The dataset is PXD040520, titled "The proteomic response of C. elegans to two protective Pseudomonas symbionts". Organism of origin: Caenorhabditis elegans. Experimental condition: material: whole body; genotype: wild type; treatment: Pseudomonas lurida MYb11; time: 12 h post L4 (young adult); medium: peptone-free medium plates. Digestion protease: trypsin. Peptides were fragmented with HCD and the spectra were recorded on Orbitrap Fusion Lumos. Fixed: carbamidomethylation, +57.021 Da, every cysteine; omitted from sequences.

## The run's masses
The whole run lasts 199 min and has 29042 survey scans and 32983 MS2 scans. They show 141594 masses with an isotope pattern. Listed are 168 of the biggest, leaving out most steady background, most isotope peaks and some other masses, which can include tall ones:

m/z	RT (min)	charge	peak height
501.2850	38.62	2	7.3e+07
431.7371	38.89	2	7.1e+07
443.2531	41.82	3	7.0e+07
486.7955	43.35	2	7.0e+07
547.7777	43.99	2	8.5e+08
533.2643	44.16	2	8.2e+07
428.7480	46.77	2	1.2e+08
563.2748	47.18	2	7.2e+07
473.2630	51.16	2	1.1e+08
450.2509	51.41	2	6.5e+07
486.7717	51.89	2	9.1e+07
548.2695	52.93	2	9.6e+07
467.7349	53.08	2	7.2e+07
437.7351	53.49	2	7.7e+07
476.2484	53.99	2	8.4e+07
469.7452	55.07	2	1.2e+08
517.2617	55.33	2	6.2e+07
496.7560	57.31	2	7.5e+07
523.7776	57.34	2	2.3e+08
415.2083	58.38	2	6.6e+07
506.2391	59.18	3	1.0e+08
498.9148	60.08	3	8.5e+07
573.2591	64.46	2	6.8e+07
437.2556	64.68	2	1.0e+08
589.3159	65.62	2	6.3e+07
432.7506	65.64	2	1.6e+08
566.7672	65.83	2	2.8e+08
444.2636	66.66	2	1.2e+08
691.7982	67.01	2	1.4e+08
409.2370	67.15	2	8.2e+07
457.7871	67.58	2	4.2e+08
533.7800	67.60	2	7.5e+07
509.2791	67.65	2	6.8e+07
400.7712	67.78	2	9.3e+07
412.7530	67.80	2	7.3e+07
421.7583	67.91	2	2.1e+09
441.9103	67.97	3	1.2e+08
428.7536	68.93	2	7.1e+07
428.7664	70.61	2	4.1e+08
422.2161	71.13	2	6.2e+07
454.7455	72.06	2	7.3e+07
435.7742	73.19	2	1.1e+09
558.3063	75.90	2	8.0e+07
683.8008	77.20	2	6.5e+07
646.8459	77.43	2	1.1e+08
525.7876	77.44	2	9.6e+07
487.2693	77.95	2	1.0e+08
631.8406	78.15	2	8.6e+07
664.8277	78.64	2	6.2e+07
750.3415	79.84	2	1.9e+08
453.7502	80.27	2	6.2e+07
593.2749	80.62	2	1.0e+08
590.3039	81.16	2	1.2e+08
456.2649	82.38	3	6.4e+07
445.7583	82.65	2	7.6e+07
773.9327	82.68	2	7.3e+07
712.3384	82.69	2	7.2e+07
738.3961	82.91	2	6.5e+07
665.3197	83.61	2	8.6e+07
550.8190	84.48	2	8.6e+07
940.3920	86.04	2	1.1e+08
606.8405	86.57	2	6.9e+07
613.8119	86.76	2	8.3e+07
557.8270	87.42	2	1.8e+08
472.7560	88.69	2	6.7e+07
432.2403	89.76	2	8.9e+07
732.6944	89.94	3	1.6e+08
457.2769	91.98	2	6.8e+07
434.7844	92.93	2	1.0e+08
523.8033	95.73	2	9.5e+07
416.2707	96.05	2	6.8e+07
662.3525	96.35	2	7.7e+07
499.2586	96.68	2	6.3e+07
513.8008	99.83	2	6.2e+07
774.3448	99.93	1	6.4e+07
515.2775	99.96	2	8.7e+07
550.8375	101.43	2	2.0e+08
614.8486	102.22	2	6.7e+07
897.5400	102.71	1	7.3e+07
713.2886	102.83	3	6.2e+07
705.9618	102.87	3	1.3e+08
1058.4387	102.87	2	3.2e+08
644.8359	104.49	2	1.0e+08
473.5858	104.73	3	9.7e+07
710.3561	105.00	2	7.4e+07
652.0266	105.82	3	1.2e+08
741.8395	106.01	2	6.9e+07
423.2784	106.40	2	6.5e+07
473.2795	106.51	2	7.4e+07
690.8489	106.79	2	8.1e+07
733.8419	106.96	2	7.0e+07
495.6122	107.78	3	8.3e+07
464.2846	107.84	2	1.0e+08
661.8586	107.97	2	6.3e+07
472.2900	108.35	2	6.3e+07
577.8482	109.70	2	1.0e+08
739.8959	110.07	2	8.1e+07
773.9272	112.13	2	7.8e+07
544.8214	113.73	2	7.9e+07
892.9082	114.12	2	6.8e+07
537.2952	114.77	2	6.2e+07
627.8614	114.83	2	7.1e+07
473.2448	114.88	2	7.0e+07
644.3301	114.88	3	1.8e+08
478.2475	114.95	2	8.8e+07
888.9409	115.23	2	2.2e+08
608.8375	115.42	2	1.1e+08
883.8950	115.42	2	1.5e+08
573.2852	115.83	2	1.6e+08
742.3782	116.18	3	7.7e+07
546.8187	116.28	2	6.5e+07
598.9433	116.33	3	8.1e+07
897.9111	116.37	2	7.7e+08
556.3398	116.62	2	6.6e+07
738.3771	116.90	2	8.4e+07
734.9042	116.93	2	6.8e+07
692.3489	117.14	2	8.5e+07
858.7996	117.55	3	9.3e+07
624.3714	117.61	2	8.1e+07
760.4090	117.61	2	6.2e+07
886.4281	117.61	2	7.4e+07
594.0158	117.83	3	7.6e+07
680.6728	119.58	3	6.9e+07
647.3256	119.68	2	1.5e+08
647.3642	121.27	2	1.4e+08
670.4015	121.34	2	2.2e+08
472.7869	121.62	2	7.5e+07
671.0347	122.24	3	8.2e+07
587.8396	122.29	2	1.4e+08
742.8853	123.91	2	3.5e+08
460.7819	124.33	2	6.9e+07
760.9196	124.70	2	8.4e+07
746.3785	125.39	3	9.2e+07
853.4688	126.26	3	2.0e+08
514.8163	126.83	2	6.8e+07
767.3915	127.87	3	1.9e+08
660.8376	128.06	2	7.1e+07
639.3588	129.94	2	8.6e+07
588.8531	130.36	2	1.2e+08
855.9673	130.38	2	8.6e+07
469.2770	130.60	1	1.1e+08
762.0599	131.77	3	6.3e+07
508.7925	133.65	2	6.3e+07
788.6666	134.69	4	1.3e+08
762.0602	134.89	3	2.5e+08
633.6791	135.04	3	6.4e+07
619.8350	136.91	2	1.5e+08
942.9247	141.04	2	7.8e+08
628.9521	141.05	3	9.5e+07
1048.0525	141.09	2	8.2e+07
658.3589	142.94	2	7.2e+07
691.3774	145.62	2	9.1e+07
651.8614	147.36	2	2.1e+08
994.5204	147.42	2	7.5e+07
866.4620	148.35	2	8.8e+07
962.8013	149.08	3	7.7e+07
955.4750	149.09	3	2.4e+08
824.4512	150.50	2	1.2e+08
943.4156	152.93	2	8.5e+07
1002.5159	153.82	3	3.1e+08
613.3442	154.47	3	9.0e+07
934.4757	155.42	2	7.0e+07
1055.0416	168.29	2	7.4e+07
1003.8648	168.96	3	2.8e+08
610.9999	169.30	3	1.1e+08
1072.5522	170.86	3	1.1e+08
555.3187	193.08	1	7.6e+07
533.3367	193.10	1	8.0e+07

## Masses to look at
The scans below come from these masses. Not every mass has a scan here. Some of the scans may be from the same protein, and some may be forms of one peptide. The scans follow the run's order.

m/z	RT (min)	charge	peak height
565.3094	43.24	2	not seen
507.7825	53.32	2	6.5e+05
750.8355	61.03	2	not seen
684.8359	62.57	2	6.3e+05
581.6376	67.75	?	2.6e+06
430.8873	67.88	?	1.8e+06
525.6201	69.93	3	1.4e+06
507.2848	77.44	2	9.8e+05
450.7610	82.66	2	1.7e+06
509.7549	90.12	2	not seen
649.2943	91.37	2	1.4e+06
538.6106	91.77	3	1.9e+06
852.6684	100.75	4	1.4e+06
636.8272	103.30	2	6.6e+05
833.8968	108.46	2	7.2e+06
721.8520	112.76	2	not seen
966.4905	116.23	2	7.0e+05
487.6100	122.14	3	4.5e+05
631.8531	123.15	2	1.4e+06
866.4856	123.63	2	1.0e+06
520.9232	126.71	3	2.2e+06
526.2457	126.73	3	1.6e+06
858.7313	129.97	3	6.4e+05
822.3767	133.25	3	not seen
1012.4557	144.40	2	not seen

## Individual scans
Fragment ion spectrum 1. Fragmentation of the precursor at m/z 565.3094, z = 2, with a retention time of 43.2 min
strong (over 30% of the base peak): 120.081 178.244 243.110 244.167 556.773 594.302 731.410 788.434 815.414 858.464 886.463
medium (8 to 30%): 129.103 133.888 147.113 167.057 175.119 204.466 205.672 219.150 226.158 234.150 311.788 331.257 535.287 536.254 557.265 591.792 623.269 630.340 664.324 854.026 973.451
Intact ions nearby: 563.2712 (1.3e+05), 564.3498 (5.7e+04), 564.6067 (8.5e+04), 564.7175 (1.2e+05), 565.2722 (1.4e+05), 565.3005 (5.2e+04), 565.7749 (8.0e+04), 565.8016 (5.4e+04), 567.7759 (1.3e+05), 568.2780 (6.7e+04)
Explained peaks: 147.113 y1 | 244.167 y2 | 630.340 b6 | 815.414 b8 | 886.463 b9 | 129.103 y1-H2O | 226.158 y2-H2O | 858.464 y9-H2O | 120.081 imm F
Rank 1: RPTFGAANAPK (fairly confident, 90%)
Source protein: Nuclear pore complex protein 5 (npp-5, Q19131)

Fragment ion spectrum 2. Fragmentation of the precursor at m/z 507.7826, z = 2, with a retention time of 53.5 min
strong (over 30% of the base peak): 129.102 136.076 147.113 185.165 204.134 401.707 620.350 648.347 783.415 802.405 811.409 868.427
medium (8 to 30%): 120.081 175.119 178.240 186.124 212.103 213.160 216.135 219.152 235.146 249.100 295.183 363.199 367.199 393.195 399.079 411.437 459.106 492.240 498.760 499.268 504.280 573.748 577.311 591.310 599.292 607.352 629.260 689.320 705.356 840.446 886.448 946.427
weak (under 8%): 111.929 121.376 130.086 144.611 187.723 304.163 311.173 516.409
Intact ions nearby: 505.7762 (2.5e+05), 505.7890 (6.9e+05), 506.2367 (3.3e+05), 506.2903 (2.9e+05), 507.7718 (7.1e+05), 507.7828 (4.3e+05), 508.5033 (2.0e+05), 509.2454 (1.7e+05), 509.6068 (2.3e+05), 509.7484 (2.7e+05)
Explained peaks: 175.119 y1 | 363.199 y3 | 492.240 y4 | 591.310 y5 | 705.356 y6 | 802.405 y7 | 401.707 y7++ | 213.160 b2 | 840.446 b8 | 393.195 y7-NH3++ | 185.165 a2 | 499.268 precursor-NH3++ | 311.173 int VPN
Rank 1: IVPNVETSR (confident, 99%)
Source protein: Mesocentin (dig-1, Q09165)
Probably co-isolated: RVSFSAYGK, charge 2, m/z 507.77; its peaks: 147.113 y1 | 204.134 y2 | 367.199 y3 | 577.311 b5 | 648.347 b6 | 811.409 b7 | 868.427 b8

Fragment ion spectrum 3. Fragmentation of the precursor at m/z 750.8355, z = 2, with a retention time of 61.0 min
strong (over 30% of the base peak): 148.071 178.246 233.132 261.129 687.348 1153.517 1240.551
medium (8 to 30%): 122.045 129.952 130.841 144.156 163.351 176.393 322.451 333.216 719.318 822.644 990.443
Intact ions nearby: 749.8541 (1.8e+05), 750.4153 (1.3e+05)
Explained peaks: 687.348 y6 | 990.443 y9 | 1153.517 y10 | 1240.551 y11 | 261.129 b2 | 233.132 a2
Rank 1: M(ox)LSYSTDPNEATR (fairly confident, 90%)
Source protein: Mitochondrial import receptor subunit tomm-70 (tomm-70, Q02335)

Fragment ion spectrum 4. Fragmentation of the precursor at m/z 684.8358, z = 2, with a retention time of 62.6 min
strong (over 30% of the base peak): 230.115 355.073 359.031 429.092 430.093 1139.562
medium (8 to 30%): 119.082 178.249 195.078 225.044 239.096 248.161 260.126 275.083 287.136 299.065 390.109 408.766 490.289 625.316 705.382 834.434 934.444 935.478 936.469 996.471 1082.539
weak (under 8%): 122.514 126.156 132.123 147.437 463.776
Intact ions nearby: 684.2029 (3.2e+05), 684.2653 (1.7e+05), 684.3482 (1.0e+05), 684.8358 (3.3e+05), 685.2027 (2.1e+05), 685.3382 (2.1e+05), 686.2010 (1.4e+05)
Explained peaks: 248.161 y2 | 490.289 y4 | 705.382 y6 | 935.478 y8 | 1082.539 y9 | 1139.562 y10 | 230.115 b2 | 287.136 b3
Rank 1: TQGFTESQIETK (confident, 99%)
Source protein: 5-oxoprolinase (CELE_Y38F2AR.12, A0A9S2)

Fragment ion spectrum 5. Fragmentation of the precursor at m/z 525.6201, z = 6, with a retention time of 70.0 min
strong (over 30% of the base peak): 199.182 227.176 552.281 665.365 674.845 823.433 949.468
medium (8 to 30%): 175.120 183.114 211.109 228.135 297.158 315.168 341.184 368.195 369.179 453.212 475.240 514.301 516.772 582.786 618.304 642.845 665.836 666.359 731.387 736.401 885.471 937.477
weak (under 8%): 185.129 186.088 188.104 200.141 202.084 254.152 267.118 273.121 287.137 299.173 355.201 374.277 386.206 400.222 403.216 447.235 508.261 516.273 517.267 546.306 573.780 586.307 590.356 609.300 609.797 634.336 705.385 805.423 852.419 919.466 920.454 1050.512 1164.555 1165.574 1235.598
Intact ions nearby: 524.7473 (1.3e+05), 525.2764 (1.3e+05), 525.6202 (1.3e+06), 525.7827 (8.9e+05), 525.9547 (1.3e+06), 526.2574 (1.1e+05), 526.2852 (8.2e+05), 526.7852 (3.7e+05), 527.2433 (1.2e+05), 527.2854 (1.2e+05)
Explained peaks: nothing assigned
Rank 1: no reliable match

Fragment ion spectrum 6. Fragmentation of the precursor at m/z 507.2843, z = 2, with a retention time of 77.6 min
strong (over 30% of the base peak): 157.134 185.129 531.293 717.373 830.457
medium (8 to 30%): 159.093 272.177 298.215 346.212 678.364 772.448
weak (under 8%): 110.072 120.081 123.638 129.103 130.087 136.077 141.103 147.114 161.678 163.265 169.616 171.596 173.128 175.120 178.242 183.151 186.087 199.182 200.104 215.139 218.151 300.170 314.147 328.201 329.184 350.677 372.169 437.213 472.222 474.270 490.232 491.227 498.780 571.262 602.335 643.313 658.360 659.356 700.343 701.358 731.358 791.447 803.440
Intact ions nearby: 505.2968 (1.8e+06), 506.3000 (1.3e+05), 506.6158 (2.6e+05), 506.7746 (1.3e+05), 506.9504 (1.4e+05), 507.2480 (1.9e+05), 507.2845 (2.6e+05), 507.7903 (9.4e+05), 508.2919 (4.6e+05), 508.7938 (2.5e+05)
Explained peaks: nothing assigned
Rank 1: no peptide assigned

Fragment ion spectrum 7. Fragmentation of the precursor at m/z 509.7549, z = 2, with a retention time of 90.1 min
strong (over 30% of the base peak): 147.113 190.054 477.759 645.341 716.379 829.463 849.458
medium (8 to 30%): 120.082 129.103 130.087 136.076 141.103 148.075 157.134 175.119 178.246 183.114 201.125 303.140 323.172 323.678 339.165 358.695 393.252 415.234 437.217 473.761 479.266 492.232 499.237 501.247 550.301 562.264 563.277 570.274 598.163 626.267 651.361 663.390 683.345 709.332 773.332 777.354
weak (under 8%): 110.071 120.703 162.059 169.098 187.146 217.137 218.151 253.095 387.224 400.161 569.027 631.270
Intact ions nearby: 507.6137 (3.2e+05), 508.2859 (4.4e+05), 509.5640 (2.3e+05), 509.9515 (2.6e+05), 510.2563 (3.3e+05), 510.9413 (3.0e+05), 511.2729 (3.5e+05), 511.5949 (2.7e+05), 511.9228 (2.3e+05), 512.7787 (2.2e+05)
Explained peaks: 147.113 y1 | 393.252 y3 | 645.341 y5 | 323.172 y5++ | 716.379 y6 | 358.695 y6++ | 829.463 y7 | 415.234 y7++ | 190.054 b1 | 303.140 b2 | 626.267 b5 | 773.332 b6 | 129.103 y1-H2O | 130.087 y1-NH3 | 562.264 b5-CH4SO | 709.332 b6-CH4SO | 162.059 a1 | 477.759 precursor-CH4SO++ | 501.247 precursor-NH3++ | 253.095 int HD | 437.217 int LAHD | 499.237 int HDFV | 110.071 imm H | 120.082 imm F
Rank 1: (ac)-M(ox)LAHDFVK (confident, 99%)
Source protein: Proton-coupled zinc antiporter SLC30A5 (slc-30a5, Q8WQB6)

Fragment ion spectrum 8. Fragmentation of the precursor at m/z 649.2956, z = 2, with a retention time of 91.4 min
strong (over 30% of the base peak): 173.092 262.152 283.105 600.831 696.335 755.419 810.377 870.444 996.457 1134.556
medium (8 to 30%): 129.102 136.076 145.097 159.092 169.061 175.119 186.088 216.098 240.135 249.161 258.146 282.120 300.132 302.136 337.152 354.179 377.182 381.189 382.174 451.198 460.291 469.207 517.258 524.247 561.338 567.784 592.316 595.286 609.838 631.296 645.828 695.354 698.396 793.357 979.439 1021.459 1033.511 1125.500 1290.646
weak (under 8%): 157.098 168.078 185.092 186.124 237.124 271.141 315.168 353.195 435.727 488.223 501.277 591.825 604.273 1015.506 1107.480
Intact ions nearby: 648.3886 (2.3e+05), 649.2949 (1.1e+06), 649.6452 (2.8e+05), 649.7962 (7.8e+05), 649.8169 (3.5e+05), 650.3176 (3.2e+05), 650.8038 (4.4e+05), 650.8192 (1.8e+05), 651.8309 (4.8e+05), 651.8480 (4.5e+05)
Explained peaks: 175.119 y1 | 262.152 y2 | 377.182 y3 | 524.247 y4 | 595.286 y5 | 696.335 y6 | 810.377 y7 | 996.457 y8 | 1125.500 y9 | 173.092 b2 | 302.136 b3 | 793.357 y7-NH3 | 979.439 y8-NH3 | 1107.480 y9-H2O | 145.097 a2 | 159.092 imm W
Rank 1: TAEWNTAFDSR (confident, 99%)
Source protein: CUB-like domain-containing protein (CELE_K08D8.6, G5ECH9)

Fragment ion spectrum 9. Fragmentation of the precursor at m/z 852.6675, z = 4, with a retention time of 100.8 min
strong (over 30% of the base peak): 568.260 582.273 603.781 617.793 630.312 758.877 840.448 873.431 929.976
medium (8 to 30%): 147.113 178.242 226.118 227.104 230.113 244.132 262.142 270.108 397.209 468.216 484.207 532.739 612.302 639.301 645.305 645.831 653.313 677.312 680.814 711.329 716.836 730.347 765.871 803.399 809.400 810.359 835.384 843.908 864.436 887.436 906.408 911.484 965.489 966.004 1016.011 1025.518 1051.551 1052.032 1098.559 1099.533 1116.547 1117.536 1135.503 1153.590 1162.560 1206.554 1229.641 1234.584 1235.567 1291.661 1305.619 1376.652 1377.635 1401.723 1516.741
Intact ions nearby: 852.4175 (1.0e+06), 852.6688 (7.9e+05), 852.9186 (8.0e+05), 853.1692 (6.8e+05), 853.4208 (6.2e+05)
Explained peaks: nothing assigned
Rank 1: no reliable match
Seems to contain ions of: VPEAVHQGTDEAAATAIGATPEHGANAPLPGDVDK, charge 4, m/z 852.42; its peaks: 147.113 y1 | 262.142 y2 | 397.209 b4 | 630.312 y6 | 840.448 y8 | 911.484 y9 | 1153.590 y12 | 1376.652 b14 | 1516.741 y15

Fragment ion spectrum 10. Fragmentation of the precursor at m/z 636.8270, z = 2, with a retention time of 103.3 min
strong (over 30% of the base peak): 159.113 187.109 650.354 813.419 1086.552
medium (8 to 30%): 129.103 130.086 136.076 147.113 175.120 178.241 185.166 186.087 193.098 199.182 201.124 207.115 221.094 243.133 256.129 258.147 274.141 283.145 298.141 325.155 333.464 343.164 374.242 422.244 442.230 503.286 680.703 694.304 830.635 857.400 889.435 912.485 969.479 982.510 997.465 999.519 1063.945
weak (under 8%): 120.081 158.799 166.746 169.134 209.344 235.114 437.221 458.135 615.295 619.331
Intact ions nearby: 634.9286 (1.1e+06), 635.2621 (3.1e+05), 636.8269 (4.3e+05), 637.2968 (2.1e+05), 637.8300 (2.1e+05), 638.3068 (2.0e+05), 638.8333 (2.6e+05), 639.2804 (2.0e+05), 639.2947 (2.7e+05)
Explained peaks: 147.113 y1 | 374.242 y3 | 503.286 y4 | 650.354 y5 | 813.419 y6 | 912.485 y7 | 999.519 y8 | 1086.552 y9 | 187.109 b2 | 274.141 b3 | 129.103 y1-H2O | 130.086 y1-NH3 | 256.129 b3-H2O | 343.164 b4-H2O | 442.230 b5-H2O | 159.113 a2 | 120.081 imm F | 136.076 imm Y
Rank 1: SVSSVYFENLK (confident, 99%)
Source protein: 5-oxoprolinase (CELE_Y38F2AR.12, A0A9S2)

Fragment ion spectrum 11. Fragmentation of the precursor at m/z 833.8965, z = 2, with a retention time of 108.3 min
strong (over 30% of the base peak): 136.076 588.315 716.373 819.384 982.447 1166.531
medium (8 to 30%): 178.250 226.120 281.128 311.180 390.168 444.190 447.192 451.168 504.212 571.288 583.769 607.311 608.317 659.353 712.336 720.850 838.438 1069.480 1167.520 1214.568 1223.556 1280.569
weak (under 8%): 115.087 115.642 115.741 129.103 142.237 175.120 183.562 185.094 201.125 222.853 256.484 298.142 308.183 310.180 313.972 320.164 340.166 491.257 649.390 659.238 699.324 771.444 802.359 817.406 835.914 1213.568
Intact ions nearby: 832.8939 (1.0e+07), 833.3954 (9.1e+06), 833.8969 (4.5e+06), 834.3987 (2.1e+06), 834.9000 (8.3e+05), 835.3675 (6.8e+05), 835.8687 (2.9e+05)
Explained peaks: nothing assigned
Rank 1: no confident match

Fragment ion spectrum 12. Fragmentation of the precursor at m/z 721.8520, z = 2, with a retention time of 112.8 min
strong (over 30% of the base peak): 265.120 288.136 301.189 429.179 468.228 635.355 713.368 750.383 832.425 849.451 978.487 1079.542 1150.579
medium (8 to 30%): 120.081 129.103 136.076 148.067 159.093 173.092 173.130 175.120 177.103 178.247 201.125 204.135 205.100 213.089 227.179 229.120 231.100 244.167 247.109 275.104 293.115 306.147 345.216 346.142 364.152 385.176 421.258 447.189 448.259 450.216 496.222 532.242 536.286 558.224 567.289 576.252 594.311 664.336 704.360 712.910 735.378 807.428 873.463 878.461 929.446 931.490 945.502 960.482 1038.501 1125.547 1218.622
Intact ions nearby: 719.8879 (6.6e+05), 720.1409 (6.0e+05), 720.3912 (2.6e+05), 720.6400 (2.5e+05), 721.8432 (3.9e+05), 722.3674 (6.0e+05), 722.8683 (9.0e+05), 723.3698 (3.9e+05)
Explained peaks: 244.167 y2 | 345.216 y3 | 807.428 y7 | 878.461 y8 | 1038.501 y9 | 205.100 b2 | 306.147 b3 | 129.103 y1-H2O | 288.136 b3-H2O | 177.103 a2 | 120.081 imm F | 136.076 imm Y
Rank 1: GFTVCADAYLTPK (fairly confident, 90%)
Source protein: 5-oxoprolinase (CELE_Y38F2AR.12, A0A9S2)
Probably co-isolated: QPTWVPATDFPGK, charge 2, m/z 722.37; its peaks: 204.135 y2 | 301.189 y3 | 448.259 y4 | 664.336 y6 | 832.425 y8 | 931.490 y9 | 1218.622 y11

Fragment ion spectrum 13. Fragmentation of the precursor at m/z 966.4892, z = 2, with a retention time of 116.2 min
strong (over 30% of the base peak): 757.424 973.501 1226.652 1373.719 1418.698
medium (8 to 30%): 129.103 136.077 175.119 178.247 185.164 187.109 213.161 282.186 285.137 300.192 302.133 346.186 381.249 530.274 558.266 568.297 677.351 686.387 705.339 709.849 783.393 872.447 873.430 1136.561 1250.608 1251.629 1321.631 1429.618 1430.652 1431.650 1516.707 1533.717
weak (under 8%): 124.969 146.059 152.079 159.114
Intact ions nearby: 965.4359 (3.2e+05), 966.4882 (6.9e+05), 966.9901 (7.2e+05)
Explained peaks: 175.119 y1 | 686.387 y6 | 757.424 y7 | 872.447 y8 | 973.501 y9 | 1136.561 y10 | 1250.608 y11 | 1321.631 y12 | 1418.698 y13 | 709.849 y13++ | 1533.717 y14 | 213.161 b2 | 300.192 b3 | 1516.707 y14-NH3 | 282.186 b3-H2O | 381.249 b4-H2O | 185.164 a2 | 159.114 int SV-CO | 187.109 int SV | 302.133 int SVD | 136.077 imm Y
Rank 1: VLSVDPANYTDAPTEAIR (confident, 99%)
Source protein: 5-oxoprolinase (CELE_Y38F2AR.12, A0A9S2)

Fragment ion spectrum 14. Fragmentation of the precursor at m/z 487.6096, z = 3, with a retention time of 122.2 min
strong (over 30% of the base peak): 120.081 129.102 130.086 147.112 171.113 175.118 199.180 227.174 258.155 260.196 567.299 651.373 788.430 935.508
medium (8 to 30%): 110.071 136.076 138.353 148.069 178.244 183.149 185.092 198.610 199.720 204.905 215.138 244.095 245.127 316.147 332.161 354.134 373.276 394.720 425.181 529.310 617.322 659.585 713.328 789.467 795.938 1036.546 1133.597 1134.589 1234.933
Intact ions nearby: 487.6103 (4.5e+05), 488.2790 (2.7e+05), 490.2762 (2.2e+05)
Explained peaks: 147.112 y1 | 260.196 y2 | 373.276 y3 | 651.373 y5 | 788.430 y6 | 394.720 y6++ | 935.508 y7 | 1036.546 y8 | 1133.597 y9 | 567.299 y9++ | 227.174 b2 | 129.102 y1-H2O | 130.086 y1-NH3 | 199.180 a2 | 215.138 int LT | 110.071 imm H | 120.081 imm F | 136.076 imm Y
Rank 1: LLTPTFHYDILK (confident, 99%)
Source protein: CYtochrome P450 family (cyp-31a3, Q9N574)

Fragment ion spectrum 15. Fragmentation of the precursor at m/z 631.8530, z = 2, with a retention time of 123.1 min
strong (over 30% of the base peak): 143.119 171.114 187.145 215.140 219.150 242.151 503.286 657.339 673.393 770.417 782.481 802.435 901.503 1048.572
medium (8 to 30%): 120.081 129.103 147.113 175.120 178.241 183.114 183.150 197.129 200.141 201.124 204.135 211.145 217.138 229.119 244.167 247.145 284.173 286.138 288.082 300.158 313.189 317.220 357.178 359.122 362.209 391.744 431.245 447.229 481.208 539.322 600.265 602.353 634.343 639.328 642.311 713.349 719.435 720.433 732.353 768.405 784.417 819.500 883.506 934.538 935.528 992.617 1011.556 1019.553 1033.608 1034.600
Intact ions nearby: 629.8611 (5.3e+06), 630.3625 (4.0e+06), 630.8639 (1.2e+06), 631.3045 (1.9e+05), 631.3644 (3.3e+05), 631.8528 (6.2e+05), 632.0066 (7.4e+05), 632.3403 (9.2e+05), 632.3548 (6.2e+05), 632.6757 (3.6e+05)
Explained peaks: 147.113 y1 | 204.135 y2 | 317.220 y3 | 503.286 y5 | 602.353 y6 | 673.393 y7 | 802.435 y8 | 901.503 y9 | 1048.572 y10 | 215.140 b2 | 362.209 b3 | 129.103 y1-H2O | 784.417 y8-H2O | 197.129 b2-H2O | 187.145 a2 | 143.119 int AV-CO | 171.114 int AV | 201.124 int VE-CO | 219.150 int FV-CO | 229.119 int VE | 247.145 int FV | 300.158 int VEA | 357.178 int EAVG | 447.229 int FVEA | 120.081 imm F
Rank 1: TLFVEAVGEIGK (confident, 99%)
Source protein: S-methyl-5'-thioadenosine phosphorylase (B0228.7, Q09438)

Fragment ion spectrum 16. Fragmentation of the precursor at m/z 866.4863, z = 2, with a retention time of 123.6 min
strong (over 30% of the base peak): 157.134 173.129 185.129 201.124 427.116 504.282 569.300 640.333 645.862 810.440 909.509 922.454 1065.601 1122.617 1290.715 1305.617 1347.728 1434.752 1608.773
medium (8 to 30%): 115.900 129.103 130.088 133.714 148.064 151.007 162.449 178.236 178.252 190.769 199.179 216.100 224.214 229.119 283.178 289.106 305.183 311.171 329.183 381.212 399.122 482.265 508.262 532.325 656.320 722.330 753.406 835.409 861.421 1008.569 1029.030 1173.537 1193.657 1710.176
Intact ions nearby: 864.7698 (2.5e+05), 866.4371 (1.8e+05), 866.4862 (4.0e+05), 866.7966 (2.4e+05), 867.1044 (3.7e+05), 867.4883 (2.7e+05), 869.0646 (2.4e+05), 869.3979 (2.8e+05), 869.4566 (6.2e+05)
Explained peaks: 381.212 y3 | 482.265 y4 | 569.300 y5 | 640.333 y6 | 753.406 y7 | 810.440 y8 | 909.509 y9 | 1008.569 y10 | 1065.601 y11 | 1122.617 y12 | 1193.657 y13 | 1290.715 y14 | 645.862 y14++ | 1347.728 y15 | 1434.752 y16 | 185.129 b2 | 129.103 y1-H2O | 130.088 y1-NH3 | 157.134 a2 | 173.129 int LS-CO | 201.124 int LS | 329.183 int GIAS
Rank 1: AILSGPAGGVVGIASTAYK (confident, 99%)
Source protein: 5-oxoprolinase (CELE_Y38F2AR.12, A0A9S2)

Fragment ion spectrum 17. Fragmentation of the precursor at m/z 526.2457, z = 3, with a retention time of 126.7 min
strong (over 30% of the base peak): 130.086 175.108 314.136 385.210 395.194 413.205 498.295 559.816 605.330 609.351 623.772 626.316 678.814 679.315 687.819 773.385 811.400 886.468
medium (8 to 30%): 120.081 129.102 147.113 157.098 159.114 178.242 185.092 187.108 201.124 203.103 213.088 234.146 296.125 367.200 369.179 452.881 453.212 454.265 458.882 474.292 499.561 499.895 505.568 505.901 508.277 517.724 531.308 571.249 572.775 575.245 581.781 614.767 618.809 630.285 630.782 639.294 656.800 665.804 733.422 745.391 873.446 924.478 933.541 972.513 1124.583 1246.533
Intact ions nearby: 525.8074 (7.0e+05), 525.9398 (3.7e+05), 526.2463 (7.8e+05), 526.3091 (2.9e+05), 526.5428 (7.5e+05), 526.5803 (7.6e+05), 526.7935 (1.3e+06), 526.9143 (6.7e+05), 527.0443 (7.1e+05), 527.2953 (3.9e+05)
Explained peaks: 147.113 y1 | 234.146 y2 | 811.400 y7 | 924.478 y8 | 1124.583 y10 | 639.294 y11++ | 687.819 y12++ | 458.882 y12+++ | 203.103 b2 | 129.102 y1-H2O | 130.086 y1-NH3 | 630.285 y11-H2O++ | 630.782 y11-NH3++ | 678.814 y12-H2O++ | 679.315 y12-NH3++ | 185.092 b2-H2O | 175.108 a2 | 120.081 imm F
Rank 1: TTPDTVIPFGFESK with a calcium ion in place of two protons (+37.947 Da); the site is not settled (fairly confident, 90%)
Source protein: Small ribosomal subunit protein eS24 (rps-24, Q1XFY9)

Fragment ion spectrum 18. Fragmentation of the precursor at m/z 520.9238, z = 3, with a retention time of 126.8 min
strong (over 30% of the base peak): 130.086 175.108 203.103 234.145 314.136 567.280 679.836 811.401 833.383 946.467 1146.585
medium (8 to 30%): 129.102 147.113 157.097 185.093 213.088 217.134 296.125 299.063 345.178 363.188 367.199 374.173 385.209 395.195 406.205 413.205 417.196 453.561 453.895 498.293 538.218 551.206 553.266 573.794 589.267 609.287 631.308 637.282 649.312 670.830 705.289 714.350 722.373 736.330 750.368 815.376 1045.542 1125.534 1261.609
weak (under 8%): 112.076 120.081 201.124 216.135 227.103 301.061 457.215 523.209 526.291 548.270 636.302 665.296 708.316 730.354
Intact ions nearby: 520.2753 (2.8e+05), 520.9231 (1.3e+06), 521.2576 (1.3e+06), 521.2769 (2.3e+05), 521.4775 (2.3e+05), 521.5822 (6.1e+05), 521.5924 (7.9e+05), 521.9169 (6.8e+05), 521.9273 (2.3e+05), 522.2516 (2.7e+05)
Explained peaks: nothing assigned
Rank 1: not identified

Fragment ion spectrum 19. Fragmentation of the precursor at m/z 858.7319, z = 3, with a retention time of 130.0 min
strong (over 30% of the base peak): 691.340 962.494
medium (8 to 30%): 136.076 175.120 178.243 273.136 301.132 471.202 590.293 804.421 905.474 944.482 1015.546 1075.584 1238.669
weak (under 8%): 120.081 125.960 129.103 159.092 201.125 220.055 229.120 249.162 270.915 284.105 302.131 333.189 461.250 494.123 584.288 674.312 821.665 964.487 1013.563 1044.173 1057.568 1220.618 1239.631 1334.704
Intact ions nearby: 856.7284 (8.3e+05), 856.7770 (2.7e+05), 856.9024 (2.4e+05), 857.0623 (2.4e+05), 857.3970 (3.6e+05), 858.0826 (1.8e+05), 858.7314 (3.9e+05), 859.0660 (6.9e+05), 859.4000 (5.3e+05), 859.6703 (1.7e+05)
Explained peaks: nothing assigned
Rank 1: unassigned

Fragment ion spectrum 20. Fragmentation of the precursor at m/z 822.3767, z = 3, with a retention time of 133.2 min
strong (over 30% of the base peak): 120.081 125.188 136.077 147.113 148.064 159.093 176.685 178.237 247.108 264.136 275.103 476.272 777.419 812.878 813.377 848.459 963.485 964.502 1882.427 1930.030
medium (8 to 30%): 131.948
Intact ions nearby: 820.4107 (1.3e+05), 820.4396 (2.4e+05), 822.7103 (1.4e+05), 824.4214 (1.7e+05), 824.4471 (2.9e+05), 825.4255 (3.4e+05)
Explained peaks: nothing assigned
Rank 1: no reliable match

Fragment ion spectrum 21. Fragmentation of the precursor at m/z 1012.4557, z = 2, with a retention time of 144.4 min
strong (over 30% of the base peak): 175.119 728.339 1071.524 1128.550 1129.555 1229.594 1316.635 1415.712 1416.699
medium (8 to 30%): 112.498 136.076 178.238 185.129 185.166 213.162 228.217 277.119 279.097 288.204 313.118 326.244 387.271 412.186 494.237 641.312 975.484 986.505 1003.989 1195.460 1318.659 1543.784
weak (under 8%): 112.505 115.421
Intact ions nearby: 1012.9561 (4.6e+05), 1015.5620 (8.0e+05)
Explained peaks: 175.119 y1 | 494.237 y4 | 641.312 y5 | 728.339 y6 | 1071.524 y9 | 1128.550 y10 | 1229.594 y11 | 1316.635 y12 | 1415.712 y13 | 1543.784 y15 | 279.097 b2 | 136.076 imm Y | 1129.555 y10 isotope
Rank 1: YDSN(deam)GAVSTGPFVSFGFDR (fairly confident, 90%)
Source protein: CUB-like domain-containing protein (CELE_K08D8.6, G5ECH9)

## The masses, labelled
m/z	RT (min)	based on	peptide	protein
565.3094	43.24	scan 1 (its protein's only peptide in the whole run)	RPTFGAANAPK	npp-5 (rests on one peptide)
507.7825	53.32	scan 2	IVPNVETSR	dig-1
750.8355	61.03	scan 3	M(ox)LSYSTDPNEATR	tomm-70
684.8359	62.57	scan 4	TQGFTESQIETK	5-oxoprolinase (A0A9S2)
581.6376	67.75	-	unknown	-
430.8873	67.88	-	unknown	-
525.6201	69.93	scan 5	unknown	-
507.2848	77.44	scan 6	unknown	-
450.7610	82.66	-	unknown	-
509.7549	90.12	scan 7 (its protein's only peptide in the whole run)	(ac)-M(ox)LAHDFVK	slc-30a5 (rests on one peptide)
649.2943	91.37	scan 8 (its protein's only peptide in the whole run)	TAEWNTAFDSR	CUB-like domain-containing protein (G5ECH9) (rests on one peptide)
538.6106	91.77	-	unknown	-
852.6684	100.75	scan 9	unknown	-
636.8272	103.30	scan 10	SVSSVYFENLK	5-oxoprolinase (A0A9S2)
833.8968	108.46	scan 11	unknown	-
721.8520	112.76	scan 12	GFTVCADAYLTPK	5-oxoprolinase (A0A9S2)
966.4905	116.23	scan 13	VLSVDPANYTDAPTEAIR	5-oxoprolinase (A0A9S2)
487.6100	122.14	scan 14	LLTPTFHYDILK	cyp-31a3
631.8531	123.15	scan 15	TLFVEAVGEIGK	B0228.7
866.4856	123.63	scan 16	AILSGPAGGVVGIASTAYK	5-oxoprolinase (A0A9S2)
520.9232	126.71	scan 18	unknown	-
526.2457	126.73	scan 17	TTPDTVIPFGFESK and a calcium ion in place of two protons (+37.947 Da), position not fixed by the fragments	rps-24
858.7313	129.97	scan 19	unknown	-
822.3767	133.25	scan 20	unknown	-
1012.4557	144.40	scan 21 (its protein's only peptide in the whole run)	YDSN(deam)GAVSTGPFVSFGFDR	CUB-like domain-containing protein (G5ECH9) (rests on one peptide)

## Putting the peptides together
- Scans 4, 10, 12, 13 and 16: 5 peptides of 5-oxoprolinase (CELE_Y38F2AR.12, A0A9S2). These scans cover residues 32-49, 233-245, 285-303, 562-573 and 658-668 of its 1257 residues.
- Scans 8 and 21: 2 peptides of CUB-like domain-containing protein (CELE_K08D8.6, G5ECH9). These scans cover residues 358-368 and 450-468 of its 491 residues.